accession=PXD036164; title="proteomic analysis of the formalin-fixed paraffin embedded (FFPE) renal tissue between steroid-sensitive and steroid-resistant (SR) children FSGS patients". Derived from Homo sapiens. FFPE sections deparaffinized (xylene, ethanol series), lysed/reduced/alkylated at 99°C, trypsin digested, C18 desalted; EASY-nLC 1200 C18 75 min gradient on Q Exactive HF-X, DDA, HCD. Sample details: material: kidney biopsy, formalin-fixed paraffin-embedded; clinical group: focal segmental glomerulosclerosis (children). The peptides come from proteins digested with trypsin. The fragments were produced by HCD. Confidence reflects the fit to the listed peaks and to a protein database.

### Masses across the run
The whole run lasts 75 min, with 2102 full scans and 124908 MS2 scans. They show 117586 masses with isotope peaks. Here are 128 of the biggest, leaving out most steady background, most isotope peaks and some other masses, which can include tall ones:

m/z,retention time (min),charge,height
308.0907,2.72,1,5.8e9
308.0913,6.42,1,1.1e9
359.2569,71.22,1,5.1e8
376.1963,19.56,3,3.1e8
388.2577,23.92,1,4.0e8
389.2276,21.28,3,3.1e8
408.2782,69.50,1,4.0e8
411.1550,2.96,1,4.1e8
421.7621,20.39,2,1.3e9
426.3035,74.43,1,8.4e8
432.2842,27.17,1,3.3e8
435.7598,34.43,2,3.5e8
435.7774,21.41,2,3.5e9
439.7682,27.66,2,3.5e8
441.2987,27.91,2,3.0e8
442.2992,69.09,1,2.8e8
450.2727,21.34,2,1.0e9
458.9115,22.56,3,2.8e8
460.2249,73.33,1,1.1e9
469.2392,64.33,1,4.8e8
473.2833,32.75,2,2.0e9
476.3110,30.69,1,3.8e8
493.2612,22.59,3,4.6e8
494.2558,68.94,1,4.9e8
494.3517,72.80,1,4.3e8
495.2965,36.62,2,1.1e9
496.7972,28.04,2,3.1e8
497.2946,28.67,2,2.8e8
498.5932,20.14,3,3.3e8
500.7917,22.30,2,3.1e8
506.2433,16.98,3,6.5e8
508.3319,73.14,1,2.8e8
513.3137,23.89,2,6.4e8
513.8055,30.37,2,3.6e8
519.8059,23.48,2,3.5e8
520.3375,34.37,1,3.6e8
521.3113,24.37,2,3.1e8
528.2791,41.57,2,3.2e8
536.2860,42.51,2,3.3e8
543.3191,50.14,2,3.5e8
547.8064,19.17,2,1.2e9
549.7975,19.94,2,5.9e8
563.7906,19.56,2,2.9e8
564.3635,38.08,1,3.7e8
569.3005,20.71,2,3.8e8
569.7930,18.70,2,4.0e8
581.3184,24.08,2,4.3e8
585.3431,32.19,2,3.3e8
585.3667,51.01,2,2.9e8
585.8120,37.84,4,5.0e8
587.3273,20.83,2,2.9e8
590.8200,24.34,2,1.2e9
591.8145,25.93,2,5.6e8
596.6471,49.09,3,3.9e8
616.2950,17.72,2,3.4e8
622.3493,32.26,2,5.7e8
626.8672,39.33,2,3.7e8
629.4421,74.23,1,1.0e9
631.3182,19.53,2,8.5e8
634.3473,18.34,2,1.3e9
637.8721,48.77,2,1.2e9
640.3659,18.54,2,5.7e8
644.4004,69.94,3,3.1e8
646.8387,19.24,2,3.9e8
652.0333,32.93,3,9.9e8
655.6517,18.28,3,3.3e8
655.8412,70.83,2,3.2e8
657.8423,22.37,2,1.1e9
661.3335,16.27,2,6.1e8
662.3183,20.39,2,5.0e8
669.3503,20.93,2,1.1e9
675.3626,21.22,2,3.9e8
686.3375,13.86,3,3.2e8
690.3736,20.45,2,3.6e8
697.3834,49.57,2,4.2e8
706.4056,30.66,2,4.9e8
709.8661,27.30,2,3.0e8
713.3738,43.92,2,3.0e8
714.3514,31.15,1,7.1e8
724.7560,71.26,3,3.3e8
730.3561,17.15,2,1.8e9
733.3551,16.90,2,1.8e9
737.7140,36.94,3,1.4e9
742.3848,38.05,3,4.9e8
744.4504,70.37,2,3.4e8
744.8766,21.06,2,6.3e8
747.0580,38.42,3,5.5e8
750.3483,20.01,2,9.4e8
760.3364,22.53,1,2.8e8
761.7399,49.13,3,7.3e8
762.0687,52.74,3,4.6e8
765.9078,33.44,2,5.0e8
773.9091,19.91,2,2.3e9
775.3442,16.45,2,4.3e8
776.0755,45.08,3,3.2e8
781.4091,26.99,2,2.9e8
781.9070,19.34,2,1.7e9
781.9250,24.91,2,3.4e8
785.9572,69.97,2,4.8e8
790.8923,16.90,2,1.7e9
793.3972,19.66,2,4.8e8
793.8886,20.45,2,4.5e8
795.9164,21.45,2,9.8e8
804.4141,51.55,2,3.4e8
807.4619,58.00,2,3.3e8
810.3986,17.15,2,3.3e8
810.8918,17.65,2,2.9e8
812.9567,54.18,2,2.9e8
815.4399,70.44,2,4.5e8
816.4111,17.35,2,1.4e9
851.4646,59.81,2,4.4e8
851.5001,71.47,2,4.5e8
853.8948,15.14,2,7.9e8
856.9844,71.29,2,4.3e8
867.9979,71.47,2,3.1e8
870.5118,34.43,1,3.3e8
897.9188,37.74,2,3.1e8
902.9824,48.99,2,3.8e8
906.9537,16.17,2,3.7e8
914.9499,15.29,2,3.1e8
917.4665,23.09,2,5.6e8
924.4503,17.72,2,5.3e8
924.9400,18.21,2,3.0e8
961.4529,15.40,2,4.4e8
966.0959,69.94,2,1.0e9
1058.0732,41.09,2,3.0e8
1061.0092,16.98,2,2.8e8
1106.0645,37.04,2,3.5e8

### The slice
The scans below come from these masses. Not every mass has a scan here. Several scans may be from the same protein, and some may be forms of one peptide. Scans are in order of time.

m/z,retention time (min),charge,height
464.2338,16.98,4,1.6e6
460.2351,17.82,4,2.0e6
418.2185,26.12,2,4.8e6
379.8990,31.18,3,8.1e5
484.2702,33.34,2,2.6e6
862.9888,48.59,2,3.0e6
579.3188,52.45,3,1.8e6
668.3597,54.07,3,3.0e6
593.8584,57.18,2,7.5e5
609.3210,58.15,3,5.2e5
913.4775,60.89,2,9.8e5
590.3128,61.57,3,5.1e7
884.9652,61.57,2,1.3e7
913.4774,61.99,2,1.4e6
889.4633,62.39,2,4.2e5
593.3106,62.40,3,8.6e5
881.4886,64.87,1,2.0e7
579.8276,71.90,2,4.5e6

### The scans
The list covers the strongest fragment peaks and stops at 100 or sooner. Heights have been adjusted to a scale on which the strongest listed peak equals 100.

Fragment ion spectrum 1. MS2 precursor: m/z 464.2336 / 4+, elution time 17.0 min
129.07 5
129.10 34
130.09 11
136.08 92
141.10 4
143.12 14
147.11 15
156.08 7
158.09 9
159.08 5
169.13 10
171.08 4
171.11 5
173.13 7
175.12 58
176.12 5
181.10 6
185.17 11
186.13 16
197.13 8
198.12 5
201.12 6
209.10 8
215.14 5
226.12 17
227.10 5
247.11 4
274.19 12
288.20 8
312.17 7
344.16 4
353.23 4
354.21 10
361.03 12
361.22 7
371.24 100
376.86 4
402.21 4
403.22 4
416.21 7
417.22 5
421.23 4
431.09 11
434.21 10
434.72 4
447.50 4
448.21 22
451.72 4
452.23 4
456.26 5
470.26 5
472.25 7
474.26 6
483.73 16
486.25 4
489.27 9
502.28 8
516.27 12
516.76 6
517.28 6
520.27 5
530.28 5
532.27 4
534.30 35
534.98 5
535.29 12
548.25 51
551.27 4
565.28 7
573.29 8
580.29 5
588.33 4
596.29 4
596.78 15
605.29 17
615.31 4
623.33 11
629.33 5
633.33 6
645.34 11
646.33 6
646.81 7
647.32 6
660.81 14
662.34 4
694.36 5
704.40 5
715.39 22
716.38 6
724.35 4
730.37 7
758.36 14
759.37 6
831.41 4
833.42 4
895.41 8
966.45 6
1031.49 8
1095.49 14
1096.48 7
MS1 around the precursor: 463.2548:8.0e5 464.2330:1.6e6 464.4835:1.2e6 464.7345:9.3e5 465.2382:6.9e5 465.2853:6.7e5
Peptide candidates:
- M(ox)DERPIHAEPQYPVR [99%]
From: Cadherin-2 (CDH2, P19022)
Fragment assignments: 371.24: y3; 136.08: imm. Y; 175.12: y1; 548.25: b9^2+; 534.30: y4; 448.21: b7^2+; 226.12: int. PQ; 186.13: y3^2+; 483.73: b8^2+; 596.78: b10^2+; 758.36: b6; 1095.49: b9; 660.81: b11^2+; 274.19: y2; 645.34: y5-NH3; 169.13: int. PV-CO; 354.21: y3-NH3; 158.09: y1-NH3; 895.41: b7; 197.13: int. PV; 517.28: y4-NH3; 966.45: b8; 198.12: int. PQ-CO; 227.10: int. EP; 831.41: b14-H2O^2+

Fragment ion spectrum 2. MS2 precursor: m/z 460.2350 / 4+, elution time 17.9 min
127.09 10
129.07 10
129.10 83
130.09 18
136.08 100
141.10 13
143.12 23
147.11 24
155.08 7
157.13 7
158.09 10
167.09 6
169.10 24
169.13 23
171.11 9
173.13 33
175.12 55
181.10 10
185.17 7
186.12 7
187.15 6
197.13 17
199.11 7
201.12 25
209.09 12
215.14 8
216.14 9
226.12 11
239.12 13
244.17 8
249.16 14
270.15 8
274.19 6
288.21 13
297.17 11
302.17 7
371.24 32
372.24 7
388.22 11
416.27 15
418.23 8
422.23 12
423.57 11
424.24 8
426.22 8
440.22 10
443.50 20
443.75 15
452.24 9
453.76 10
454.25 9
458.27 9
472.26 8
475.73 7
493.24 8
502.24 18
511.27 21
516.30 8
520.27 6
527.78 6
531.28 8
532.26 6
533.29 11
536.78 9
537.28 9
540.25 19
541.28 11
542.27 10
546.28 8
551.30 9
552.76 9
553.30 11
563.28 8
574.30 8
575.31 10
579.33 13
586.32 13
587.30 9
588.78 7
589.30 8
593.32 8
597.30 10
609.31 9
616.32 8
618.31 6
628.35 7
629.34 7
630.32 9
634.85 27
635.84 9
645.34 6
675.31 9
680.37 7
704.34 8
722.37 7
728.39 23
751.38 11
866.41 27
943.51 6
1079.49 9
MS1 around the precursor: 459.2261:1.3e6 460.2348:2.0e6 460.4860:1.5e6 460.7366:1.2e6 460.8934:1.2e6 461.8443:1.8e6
Compared with scan 1, this peptide measures about 15.99 Da lighter. The peaks in common include that scan's y1, y2, y3 and y3^2+. Moved by the same mass, divided by the ion's charge: scan 1's b7^2+ to 440.22, b8^2+ to 475.73, b9 to 1079.49, b9^2+ to 540.25, b10^2+ to 588.78.
Peptide candidates:
- MDERPIHAEPQYPVR [99%]
From: Cadherin-2 (CDH2, P19022)
Fragment assignments: 136.08: imm. Y; 175.12: y1; 371.24: y3; 540.25: b9^2+; 440.22: b7^2+; 158.09: y1-NH3; 1079.49: b9; 531.28: y13^3+; 588.78: b10^2+; 475.73: b8^2+; 186.12: y3^2+; 274.19: y2; 645.34: y5-NH3

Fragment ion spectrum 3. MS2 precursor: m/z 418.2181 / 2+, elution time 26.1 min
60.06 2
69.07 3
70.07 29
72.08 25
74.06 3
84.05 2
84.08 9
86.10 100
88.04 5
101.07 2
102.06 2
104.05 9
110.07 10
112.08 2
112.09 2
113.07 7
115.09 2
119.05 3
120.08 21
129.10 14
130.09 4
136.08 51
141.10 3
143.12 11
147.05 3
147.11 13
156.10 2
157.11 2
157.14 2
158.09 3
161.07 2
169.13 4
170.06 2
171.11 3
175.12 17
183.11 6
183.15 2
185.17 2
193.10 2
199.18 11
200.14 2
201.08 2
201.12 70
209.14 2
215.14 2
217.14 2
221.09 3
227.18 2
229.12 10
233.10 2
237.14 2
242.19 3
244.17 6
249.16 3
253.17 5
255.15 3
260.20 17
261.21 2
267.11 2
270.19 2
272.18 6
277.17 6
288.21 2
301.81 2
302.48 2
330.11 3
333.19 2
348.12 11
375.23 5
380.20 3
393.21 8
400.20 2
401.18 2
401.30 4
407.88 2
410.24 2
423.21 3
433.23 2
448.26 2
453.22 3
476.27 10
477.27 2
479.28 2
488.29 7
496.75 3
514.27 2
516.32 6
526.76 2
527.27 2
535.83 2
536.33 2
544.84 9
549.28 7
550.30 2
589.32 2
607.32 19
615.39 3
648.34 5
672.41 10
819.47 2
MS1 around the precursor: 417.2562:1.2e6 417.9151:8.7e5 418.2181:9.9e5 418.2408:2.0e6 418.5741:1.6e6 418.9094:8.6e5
Peptide candidates:
- DLMTDLK [98%]
From: Annexin A6 (ANXA6, P08133)
Fragment assignments: 86.10: imm. L/I; 201.12: a2; 607.32: y5; 260.20: y2; 129.10: y1-H2O; 147.11: y1; 229.12: b2; 476.27: y4; 84.08: imm. K-NH3; 104.05: imm. M; 375.23: y3; 88.04: a1; 130.09: y1-NH3; 74.06: imm. T

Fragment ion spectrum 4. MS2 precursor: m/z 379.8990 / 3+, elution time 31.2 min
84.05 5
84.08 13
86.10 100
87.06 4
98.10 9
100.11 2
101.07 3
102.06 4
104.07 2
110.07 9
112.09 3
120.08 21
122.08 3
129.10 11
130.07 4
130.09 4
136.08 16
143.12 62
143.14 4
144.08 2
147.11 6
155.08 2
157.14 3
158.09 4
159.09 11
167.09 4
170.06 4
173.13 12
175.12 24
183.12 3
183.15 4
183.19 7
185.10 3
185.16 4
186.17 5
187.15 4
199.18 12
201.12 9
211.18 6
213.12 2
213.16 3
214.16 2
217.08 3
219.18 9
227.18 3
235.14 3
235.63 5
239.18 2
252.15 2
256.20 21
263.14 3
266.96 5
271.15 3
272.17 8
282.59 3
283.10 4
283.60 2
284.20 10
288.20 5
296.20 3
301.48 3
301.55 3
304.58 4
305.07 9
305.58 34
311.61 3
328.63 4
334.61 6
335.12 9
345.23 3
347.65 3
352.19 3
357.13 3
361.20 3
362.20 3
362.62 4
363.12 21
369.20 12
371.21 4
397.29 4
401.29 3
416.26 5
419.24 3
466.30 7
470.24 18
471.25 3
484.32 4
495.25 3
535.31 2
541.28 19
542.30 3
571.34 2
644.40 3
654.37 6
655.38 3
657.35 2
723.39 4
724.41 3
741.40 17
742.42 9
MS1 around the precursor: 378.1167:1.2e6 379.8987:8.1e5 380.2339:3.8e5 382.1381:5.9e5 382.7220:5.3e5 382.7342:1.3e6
Peptide candidates:
- (cam)-ILISLATGHR [70%]
From: Annexin A6 (ANXA6, P08133), if the peptide is right
Fragment assignments: 86.10: imm. L/I; 143.12: a1; 175.12: y1; 256.20: a2; 541.28: y5; 470.24: y4; 741.40: y7; 369.20: y3; 173.13: int. IS-CO; 199.18: int. LI-CO; 284.20: b2; 110.07: imm. H; 201.12: int. IS; 466.30: b4-H2O; 654.37: y6; 235.63: y4^2+; 484.32: b4; 723.39: y7-H2O; 158.09: y1-NH3; 397.29: b3; 112.09: imm. R-NH3; 227.18: int. LI; 185.10: y3^2+; 362.20: y7-H2O^2+; 271.15: y5^2+

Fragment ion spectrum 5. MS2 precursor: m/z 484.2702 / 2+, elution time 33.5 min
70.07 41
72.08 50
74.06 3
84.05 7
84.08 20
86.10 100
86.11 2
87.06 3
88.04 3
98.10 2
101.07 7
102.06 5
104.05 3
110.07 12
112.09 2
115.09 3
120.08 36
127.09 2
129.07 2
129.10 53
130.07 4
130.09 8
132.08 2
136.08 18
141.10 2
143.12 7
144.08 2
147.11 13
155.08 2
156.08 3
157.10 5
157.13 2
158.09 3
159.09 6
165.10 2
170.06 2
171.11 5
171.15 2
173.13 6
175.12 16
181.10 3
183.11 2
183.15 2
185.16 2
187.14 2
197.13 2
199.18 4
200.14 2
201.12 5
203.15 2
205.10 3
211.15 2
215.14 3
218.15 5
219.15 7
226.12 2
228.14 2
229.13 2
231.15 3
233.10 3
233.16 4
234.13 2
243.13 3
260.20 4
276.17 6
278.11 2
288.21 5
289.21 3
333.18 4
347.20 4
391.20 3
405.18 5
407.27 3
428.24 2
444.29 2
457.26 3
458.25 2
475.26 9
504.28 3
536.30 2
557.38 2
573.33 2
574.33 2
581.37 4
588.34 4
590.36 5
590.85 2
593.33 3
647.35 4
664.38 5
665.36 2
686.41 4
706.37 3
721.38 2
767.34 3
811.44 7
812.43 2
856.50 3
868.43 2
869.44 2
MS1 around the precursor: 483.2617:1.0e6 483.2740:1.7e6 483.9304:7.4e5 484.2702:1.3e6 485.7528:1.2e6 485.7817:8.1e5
Peptide candidates:
- (cam)-VFQEFIK [75%]
From: Annexin A6 (ANXA6, P08133), if the peptide is right
Fragment assignments: 86.10: imm. L/I; 129.10: a1; 72.08: imm. V; 120.08: imm. F; 84.08: imm. K-NH3; 147.11: y1; 475.26: precursor-H2O^2+; 130.09: y1-NH3; 84.05: imm. E-H2O; 101.07: imm. Q; 811.44: y6; 276.17: a2; 664.38: y5; 102.06: imm. E; 405.18: int. FQE; 157.10: b1; 260.20: y2; 647.35: y5-NH3; 407.27: y3; 536.30: y4

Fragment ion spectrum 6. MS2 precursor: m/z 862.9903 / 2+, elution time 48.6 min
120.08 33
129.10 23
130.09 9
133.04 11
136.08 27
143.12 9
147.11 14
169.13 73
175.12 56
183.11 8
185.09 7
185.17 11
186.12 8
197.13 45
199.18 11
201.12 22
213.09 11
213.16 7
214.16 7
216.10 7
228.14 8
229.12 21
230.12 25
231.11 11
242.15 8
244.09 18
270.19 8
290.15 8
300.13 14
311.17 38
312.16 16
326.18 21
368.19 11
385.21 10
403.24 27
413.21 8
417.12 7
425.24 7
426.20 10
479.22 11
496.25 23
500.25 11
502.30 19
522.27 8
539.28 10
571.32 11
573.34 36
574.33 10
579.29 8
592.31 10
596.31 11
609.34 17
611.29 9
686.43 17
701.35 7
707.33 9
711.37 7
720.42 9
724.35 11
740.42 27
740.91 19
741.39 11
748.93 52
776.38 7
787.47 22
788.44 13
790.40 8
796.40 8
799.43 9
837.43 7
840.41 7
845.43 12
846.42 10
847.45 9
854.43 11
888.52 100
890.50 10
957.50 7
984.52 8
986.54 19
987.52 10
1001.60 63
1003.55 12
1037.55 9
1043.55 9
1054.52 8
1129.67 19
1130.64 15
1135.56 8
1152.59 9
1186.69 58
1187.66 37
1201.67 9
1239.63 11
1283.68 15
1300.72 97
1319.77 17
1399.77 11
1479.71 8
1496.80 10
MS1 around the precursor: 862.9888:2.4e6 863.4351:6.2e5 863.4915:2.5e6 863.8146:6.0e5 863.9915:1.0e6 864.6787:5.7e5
Peptide candidates:
- IDPVNGQITTIAVLDR [99%]
From: Cadherin-2 (CDH2, P19022)
Fragment assignments: 888.52: y8; 1300.72: y12; 169.13: int. PV-CO; 1001.60: y9; 1186.69: y11; 175.12: y1; 748.93: y14^2+; 197.13: int. PV; 311.17: int. PVN; 573.34: y5; 403.24: y3; 740.42: y14-NH3^2+; 496.25: int. PVNGQ; 787.47: y7; 201.12: a2; 326.18: b3; 229.12: b2; 1129.67: y10; 502.30: y4; 686.43: y6; 609.34: int. PVNGQI; 300.13: int. NGQ; 368.19: int. PVNG; 213.09: int. DP; 596.31: b6; 185.17: int. VL-CO; 426.20: int. DPVN; 707.33: b7-NH3; 290.15: y2; 579.29: b6-NH3; 522.27: b5-NH3; 242.15: int. QI; 214.16: int. QI-CO; 425.24: b4; 213.16: int. VL; 185.09: int. DP-CO

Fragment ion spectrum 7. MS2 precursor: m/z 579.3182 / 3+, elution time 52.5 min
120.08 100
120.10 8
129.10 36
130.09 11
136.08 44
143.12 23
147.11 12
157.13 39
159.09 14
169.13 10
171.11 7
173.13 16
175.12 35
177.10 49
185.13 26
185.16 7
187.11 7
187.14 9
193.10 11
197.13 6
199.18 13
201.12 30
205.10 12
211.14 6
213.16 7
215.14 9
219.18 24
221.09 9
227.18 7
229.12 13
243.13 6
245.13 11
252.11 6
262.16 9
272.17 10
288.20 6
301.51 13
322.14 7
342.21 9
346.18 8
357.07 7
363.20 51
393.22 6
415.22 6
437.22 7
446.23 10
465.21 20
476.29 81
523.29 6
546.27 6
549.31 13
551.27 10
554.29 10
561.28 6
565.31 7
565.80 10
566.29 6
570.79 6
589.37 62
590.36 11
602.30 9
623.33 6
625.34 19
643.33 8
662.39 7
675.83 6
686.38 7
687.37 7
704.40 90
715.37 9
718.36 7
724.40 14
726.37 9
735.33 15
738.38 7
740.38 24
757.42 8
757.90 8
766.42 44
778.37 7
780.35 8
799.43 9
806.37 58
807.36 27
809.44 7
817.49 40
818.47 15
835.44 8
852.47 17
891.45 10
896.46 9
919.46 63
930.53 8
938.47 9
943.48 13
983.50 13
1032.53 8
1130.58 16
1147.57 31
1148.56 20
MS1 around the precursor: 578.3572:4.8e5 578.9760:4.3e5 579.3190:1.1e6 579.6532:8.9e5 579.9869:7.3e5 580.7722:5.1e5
Peptide candidates: no confident match

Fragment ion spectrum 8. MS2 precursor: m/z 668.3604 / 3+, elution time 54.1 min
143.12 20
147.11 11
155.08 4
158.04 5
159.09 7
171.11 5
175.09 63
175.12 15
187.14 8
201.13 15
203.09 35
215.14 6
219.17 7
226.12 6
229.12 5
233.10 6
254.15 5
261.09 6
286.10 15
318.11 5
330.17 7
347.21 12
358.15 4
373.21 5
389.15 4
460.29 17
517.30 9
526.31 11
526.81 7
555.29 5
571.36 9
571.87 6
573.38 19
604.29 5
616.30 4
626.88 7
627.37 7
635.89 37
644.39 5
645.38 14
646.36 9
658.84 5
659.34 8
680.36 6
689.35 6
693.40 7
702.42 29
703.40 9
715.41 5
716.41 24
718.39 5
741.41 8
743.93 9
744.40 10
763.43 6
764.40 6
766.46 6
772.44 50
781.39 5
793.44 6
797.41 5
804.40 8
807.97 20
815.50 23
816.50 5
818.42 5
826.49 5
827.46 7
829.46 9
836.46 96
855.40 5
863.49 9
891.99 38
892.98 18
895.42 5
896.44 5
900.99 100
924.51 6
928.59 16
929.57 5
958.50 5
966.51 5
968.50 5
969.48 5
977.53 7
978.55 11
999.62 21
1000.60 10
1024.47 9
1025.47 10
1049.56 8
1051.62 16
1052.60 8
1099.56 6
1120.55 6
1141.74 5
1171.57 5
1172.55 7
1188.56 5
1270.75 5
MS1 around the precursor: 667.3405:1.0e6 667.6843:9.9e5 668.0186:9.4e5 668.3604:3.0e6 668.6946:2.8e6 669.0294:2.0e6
Peptide candidates:
- AMEGAGTDEK(me)ALIEILATR [85%]
From: Annexin A6 (ANXA6, P08133)
Fragment assignments: 900.99: y17^2+; 836.46: y16^2+; 175.09: a2; 772.44: y14^2+; 891.99: y17-H2O^2+; 635.89: y11^2+; 203.09: b2; 702.42: y6; 815.50: y7; 999.62: y9; 807.97: y15^2+; 573.38: y5; 460.29: y4; 928.59: y8; 175.12: y1; 347.21: y3; 571.36: y10^2+; 743.93: y13^2+; 693.40: y12^2+; 627.37: y11-NH3^2+; 330.17: y3-NH3; 626.88: y11-H2O^2+; 827.46: y16-H2O^2+; 233.10: int. ME-CO; 763.43: y14-H2O^2+; 261.09: int. ME; 966.51: y18^2+; 1270.75: y11; 1188.56: b12; 318.11: int. MEG; 1141.74: y10; 389.15: b4

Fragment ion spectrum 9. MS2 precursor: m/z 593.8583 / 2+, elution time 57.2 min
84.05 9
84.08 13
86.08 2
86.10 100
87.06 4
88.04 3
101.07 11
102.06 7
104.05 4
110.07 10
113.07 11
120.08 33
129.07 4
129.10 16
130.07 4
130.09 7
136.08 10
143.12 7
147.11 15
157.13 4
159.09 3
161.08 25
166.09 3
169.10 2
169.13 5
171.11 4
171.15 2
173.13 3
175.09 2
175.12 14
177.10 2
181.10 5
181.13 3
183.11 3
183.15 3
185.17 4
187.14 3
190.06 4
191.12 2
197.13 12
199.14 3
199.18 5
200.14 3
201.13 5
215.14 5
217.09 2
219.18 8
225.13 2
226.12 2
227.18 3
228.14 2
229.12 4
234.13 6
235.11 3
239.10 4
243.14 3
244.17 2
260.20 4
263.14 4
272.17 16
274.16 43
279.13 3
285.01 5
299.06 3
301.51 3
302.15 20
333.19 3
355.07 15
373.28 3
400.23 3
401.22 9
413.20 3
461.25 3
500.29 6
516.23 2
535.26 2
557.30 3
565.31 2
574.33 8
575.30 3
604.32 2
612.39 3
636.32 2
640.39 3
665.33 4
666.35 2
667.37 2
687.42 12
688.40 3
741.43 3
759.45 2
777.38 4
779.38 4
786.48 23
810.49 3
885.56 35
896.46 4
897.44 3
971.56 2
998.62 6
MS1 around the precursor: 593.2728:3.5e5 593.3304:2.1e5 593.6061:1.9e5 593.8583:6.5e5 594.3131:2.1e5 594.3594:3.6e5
Peptide candidates:
- (cam)-MLVVLLQGTR [70%]
- M(cam)LVVLLQGTR [15%]
The doubt is over which residue is modified.
From: Annexin A6 (ANXA6, P08133)
Fragment assignments, taking the likeliest candidate: 86.10: imm. L/I; 274.16: a2; 885.56: y8; 161.08: a1; 786.48: y7; 302.15: b2; 175.12: y1; 687.42: y6; 101.07: imm. Q; 401.22: b3; 84.05: imm. Q-NH3; 574.33: y5; 998.62: y9; 500.29: b4; 199.18: int. LL-CO; 104.05: imm. M; 199.14: int. VV; 461.25: y4; 227.18: int. LL; 557.30: y5-NH3; 333.19: y3; 171.15: int. VV-CO

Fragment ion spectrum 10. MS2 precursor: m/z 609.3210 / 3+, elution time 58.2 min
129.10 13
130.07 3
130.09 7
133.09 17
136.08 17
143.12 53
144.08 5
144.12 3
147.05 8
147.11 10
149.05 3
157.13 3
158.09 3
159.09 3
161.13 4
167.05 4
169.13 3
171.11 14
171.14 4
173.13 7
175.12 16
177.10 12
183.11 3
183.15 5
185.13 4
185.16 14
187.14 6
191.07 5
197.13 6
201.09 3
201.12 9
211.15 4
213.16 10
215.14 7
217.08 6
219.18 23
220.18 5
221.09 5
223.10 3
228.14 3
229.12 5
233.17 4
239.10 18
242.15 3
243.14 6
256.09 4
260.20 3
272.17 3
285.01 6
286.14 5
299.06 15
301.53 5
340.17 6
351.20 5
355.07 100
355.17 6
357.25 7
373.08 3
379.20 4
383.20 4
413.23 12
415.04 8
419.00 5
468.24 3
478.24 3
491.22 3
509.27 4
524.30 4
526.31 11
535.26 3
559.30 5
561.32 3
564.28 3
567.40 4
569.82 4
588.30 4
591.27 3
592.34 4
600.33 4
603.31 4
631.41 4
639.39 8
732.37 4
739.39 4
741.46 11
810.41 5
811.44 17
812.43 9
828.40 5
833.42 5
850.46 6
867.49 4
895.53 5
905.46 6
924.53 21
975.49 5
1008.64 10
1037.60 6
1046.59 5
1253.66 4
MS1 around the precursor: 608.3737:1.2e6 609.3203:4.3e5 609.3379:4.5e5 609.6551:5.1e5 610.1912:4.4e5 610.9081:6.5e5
Peptide candidates:
- GLGTDEDTIID(cam)IITHR [90%]
From: Annexin A6 (ANXA6, P08133)
Fragment assignments: 143.12: a2; 924.53: y7; 811.44: y6; 175.12: y1; 171.11: b2; 413.23: y3; 526.31: y4; 639.39: y5; 1037.60: y8; 828.40: y14^2+; 603.31: precursor-H2O^3+; 569.82: y9^2+; 1253.66: y10; 561.32: y9-NH3^2+; 158.09: y1-NH3; 228.14: b3; 144.12: a2 13C

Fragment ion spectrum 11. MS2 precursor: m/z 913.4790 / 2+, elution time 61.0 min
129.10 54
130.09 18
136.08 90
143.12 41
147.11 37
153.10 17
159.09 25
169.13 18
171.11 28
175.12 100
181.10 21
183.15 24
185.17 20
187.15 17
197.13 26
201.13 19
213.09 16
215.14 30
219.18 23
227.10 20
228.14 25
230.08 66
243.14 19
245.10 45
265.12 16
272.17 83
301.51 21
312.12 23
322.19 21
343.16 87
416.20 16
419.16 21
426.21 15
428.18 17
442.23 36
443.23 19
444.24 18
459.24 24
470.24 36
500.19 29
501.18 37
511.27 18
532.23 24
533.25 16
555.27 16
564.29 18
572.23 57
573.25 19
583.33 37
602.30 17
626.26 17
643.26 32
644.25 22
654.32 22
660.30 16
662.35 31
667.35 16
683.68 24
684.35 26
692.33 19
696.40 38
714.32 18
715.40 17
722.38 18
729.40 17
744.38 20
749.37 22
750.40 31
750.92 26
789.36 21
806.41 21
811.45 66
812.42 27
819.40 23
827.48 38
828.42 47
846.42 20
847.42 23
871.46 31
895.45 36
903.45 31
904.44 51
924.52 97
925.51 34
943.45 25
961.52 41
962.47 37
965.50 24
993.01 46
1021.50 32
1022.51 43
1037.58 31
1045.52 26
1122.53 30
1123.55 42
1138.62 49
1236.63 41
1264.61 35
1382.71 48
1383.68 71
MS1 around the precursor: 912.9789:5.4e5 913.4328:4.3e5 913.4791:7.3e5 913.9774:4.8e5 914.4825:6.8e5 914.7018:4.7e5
The same neutral mass as scan 10, in a different charge state, but 3 min later. A modification may sit on another residue here, which would move the fragments between the two sites. The peaks in common include scan 10's b2, b3, y1, y6, y7 and y14^2+.
Peptide candidates:
- GLGTDEDTIIDIITH(cam)R [75%]
From: Annexin A6 (ANXA6, P08133), if the peptide is right
Fragment assignments: 175.12: y1; 924.52: y7; 811.45: y6; 904.44: precursor-H2O^2+; 1382.71: y11; 828.42: y14^2+; 143.12: a2; 696.40: y5; 583.33: y4; 470.24: y3; 171.11: b2; 228.14: b3; 819.40: y14-H2O^2+; 749.37: y12^2+; 573.25: b6; 153.10: b2-H2O; 426.21: b5-H2O

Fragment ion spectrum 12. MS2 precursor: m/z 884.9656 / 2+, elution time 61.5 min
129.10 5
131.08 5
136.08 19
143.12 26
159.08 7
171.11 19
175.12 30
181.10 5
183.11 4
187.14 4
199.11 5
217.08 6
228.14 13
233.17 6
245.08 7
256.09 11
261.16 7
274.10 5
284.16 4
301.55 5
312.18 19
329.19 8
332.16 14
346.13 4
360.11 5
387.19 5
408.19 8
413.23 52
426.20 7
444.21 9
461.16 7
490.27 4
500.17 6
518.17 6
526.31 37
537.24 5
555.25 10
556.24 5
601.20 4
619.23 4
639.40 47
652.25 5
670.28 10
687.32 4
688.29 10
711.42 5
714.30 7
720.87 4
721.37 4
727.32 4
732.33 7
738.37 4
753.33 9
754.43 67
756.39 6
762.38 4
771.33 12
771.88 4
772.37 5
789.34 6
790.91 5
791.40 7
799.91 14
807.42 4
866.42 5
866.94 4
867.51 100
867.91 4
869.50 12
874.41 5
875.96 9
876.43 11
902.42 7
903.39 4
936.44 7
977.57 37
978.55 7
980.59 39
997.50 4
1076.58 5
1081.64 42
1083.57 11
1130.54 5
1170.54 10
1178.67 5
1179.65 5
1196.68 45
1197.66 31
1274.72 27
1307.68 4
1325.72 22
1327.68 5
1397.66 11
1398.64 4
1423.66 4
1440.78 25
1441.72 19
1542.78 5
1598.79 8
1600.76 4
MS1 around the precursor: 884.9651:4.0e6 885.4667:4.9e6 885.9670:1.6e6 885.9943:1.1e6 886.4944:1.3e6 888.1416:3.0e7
Compared with scan 10, the neutral mass is about 57.02 Da lighter. Recurring here: that scan's b2, b3, y1, y3, y4 and y5. Shifted by that mass: scan 10's y6 to 754.43, y7 to 867.51, y8 to 980.59.
Peptide candidates:
- GLGTDEDTIIDIITHR [99%]
From: Annexin A6 (ANXA6, P08133)
Fragment assignments: 867.51: y7; 754.43: y6; 413.23: y3; 639.40: y5; 1196.68: y10; 1081.64: y9; 980.59: y8; 526.31: y4; 175.12: y1; 143.12: a2; 1325.72: y11; 312.18: y2; 171.11: b2; 799.91: y14^2+; 228.14: b3; 771.33: b8-H2O; 876.43: precursor-NH3^2+; 555.25: b6-H2O; 688.29: b7; 670.28: b7-H2O; 444.21: b5; 875.96: precursor-H2O^2+; 329.19: b4; 1598.79: y14; 426.20: b5-H2O; 461.16: int. TDED; 791.40: y14-NH3^2+; 902.42: b9; 159.08: int. GT; 245.08: int. DE; 789.34: b8; 217.08: int. TD; 131.08: int. GT-CO; 790.91: y14-H2O^2+; 274.10: int. GTD; 1178.67: y10-H2O; 387.19: int. LGTD; 360.11: int. DED; 1130.54: b11; 1179.65: y10-NH3; 1307.68: y11-H2O; 346.13: int. TDE; 721.37: y12^2+ 13C; 720.87: y12^2+; 762.38: y13-H2O^2+; 997.50: b10-H2O

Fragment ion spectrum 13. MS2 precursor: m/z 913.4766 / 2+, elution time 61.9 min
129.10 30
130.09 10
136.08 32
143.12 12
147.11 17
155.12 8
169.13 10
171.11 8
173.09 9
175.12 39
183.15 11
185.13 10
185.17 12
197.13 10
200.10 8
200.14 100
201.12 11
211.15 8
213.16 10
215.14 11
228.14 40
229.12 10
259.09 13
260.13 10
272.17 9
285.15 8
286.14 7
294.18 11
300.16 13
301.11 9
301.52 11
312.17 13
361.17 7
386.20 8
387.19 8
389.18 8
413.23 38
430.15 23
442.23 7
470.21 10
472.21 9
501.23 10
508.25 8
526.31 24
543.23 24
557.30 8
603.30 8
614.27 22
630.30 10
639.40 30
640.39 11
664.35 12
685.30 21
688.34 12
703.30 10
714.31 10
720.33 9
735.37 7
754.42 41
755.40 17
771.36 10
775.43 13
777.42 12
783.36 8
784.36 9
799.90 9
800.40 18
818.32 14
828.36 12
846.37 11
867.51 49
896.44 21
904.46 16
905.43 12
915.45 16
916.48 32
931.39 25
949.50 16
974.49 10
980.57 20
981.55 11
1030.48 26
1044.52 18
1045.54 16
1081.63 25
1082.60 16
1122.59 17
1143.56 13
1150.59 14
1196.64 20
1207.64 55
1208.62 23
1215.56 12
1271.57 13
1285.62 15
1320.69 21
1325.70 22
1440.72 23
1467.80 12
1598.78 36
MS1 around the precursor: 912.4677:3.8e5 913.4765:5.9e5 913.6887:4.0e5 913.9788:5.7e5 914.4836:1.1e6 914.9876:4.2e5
The same neutral mass as scan 10, at another charge, but 4 min later. A modification may sit on another residue here, which would move the fragments between the two sites. Recurring here: that scan's y1, y3, y4 and y5.
Peptide candidates:
- (cam)-GLGTDEDTIIDIITHR [70%]
From: Annexin A6 (ANXA6, P08133), if the peptide is right
Fragment assignments: 200.14: a2; 867.51: y7; 754.42: y6; 228.14: b2; 175.12: y1; 413.23: y3; 1598.78: y14; 639.40: y5; 1081.63: y9; 526.31: y4; 1440.72: y12; 1325.70: y11; 904.46: precursor-H2O^2+; 312.17: y2; 501.23: b5; 799.90: y14^2+; 386.20: b4; 285.15: b3

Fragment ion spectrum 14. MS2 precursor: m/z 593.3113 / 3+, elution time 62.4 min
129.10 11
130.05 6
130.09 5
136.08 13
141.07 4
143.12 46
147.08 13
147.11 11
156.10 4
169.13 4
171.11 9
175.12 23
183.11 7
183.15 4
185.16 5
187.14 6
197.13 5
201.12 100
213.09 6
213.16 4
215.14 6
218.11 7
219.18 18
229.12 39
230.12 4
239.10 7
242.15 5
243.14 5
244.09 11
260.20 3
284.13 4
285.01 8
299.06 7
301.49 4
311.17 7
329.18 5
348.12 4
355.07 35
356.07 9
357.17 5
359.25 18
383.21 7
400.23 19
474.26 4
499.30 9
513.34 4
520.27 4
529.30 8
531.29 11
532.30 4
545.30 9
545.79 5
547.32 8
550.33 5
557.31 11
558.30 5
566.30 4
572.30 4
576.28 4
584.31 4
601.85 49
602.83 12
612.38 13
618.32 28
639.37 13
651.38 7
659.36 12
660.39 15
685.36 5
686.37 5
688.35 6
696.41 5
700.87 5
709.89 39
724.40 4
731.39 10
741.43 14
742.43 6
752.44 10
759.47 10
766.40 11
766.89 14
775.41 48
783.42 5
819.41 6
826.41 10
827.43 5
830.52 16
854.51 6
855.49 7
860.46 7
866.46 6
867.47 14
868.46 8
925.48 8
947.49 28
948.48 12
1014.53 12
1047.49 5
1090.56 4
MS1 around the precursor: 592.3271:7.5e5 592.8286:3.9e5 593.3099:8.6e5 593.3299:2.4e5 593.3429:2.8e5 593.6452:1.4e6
Peptide candidates:
- DLMTDLK(me)SEISGDLAR [90%]
From: Annexin A6 (ANXA6, P08133)
Fragment assignments: 201.12: a2; 601.85: y11^2+; 775.41: y14^2+; 709.89: y13^2+; 229.12: b2; 618.32: y6; 947.49: y9; 175.12: y1; 359.25: y3; 766.89: b14^2+; 659.36: y12^2+; 766.40: y14-H2O^2+; 531.29: y5; 731.39: y7; 545.30: y10^2+; 860.46: y8; 215.14: int. EI-CO; 243.14: int. EI; 1047.49: b9; 700.87: y13-H2O^2+; 348.12: int. MTD; 474.26: y4

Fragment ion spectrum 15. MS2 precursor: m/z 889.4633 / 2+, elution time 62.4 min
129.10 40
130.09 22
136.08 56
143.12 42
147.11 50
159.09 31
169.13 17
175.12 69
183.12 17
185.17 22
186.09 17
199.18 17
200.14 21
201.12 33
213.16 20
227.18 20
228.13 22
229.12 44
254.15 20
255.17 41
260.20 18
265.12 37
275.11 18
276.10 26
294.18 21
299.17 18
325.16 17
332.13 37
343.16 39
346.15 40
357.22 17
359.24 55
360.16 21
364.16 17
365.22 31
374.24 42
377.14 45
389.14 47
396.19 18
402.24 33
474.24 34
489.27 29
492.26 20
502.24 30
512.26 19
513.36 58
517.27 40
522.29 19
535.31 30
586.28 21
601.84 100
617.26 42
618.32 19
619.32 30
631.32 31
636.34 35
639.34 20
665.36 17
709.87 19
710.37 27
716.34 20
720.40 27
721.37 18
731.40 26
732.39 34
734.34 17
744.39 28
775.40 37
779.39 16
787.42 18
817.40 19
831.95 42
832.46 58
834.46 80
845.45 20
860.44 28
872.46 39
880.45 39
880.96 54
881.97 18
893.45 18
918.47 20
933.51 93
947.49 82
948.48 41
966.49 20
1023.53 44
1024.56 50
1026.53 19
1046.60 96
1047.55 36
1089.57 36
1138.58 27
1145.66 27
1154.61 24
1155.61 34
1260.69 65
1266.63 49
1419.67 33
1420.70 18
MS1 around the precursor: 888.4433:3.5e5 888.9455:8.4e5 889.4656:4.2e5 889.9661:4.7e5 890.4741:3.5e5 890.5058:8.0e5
The same neutral mass as scan 14, in a different charge state and at about the same time. The peaks in common include scan 14's y1, y3, y6, y7, y9, y11^2+, y13^2+ and y14^2+.
Peptide candidates:
- DLMTDLK(me)SEISGDLAR [90%]
From: Annexin A6 (ANXA6, P08133)
Fragment assignments: 601.84: y11^2+; 947.49: y9; 175.12: y1; 832.46: y15^2+ 13C; 359.24: y3; 880.96: precursor-NH3^2+; 229.12: b2; 831.95: y15^2+; 880.45: precursor-H2O^2+; 775.40: y14^2+; 1089.57: y10; 474.24: y9^2+; 1419.67: b13; 201.12: a2; 860.44: y8; 710.37: y13^2+ 13C; 731.40: y7; 360.16: b3; 918.47: b8; 709.87: y13^2+; 618.32: y6

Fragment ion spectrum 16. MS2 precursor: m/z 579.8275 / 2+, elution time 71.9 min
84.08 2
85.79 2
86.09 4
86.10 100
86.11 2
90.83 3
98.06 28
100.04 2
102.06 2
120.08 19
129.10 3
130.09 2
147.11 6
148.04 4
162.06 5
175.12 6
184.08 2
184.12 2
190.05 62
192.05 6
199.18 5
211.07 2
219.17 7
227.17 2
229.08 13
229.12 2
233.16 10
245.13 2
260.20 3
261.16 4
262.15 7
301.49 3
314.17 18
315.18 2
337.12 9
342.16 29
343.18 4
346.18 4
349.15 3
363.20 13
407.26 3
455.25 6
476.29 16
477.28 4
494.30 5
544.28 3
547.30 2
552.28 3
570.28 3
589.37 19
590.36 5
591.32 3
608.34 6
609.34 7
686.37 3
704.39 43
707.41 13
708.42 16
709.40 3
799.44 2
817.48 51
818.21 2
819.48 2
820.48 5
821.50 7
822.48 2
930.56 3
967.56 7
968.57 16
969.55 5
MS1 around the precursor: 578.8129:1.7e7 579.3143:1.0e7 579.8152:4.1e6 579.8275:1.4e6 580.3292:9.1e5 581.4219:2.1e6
Peptide candidates:
- (fo)-EAILDIITSR [90%]
From: Annexin A6 (ANXA6, P08133)
Fragment assignments: 86.10: imm. L/I; 817.48: y7; 704.39: y6; 342.16: b3; 589.37: y5; 314.17: a3; 476.29: y4; 229.08: b2; 363.20: y3; 262.15: y2; 455.25: b4; 175.12: y1; 199.18: int. IL-CO; 346.18: y3-NH3; 930.56: y8; 570.28: b5; 245.13: y2-NH3; 227.17: int. IL; 211.07: b2-H2O; 102.06: imm. E

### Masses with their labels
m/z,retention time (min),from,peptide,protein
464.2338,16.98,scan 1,M(ox)DERPIHAEPQYPVR,CDH2
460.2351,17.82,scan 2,MDERPIHAEPQYPVR,CDH2
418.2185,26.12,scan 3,DLMTDLK,ANXA6
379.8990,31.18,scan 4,(cam)-ILISLATGHR (uncertain),"ANXA6, if the peptide is right"
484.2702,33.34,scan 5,(cam)-VFQEFIK (uncertain),"ANXA6, if the peptide is right"
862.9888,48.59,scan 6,IDPVNGQITTIAVLDR,CDH2
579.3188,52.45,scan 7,unknown,-
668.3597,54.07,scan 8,AMEGAGTDEK(me)ALIEILATR,ANXA6
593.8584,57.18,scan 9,(cam)-MLVVLLQGTR (site uncertain),ANXA6
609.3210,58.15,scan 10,GLGTDEDTIID(cam)IITHR,ANXA6
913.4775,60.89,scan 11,GLGTDEDTIIDIITH(cam)R (uncertain),"ANXA6, if the peptide is right"
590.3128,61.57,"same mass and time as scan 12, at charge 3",GLGTDEDTIIDIITHR,ANXA6
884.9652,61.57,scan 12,GLGTDEDTIIDIITHR,ANXA6
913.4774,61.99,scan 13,(cam)-GLGTDEDTIIDIITHR (uncertain),"ANXA6, if the peptide is right"
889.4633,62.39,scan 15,DLMTDLK(me)SEISGDLAR,ANXA6
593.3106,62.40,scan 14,DLMTDLK(me)SEISGDLAR,ANXA6
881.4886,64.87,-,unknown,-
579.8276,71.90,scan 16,(fo)-EAILDIITSR,ANXA6

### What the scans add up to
- Scans 1, 2 and 6: 2 peptides of Cadherin-2 (CDH2, P19022). These scans cover residues 546-561 and 809-823 of its 906 residues.
- Scans 3, 8, 9, 10, 12, 14, 15 and 16: 6 peptides of Annexin A6 (ANXA6, P08133). These scans cover residues 41-50, 157-166, 378-393, 412-427 and 447-465 of its 673 residues. Scans 4, 5, 11 and 13 may belong here too.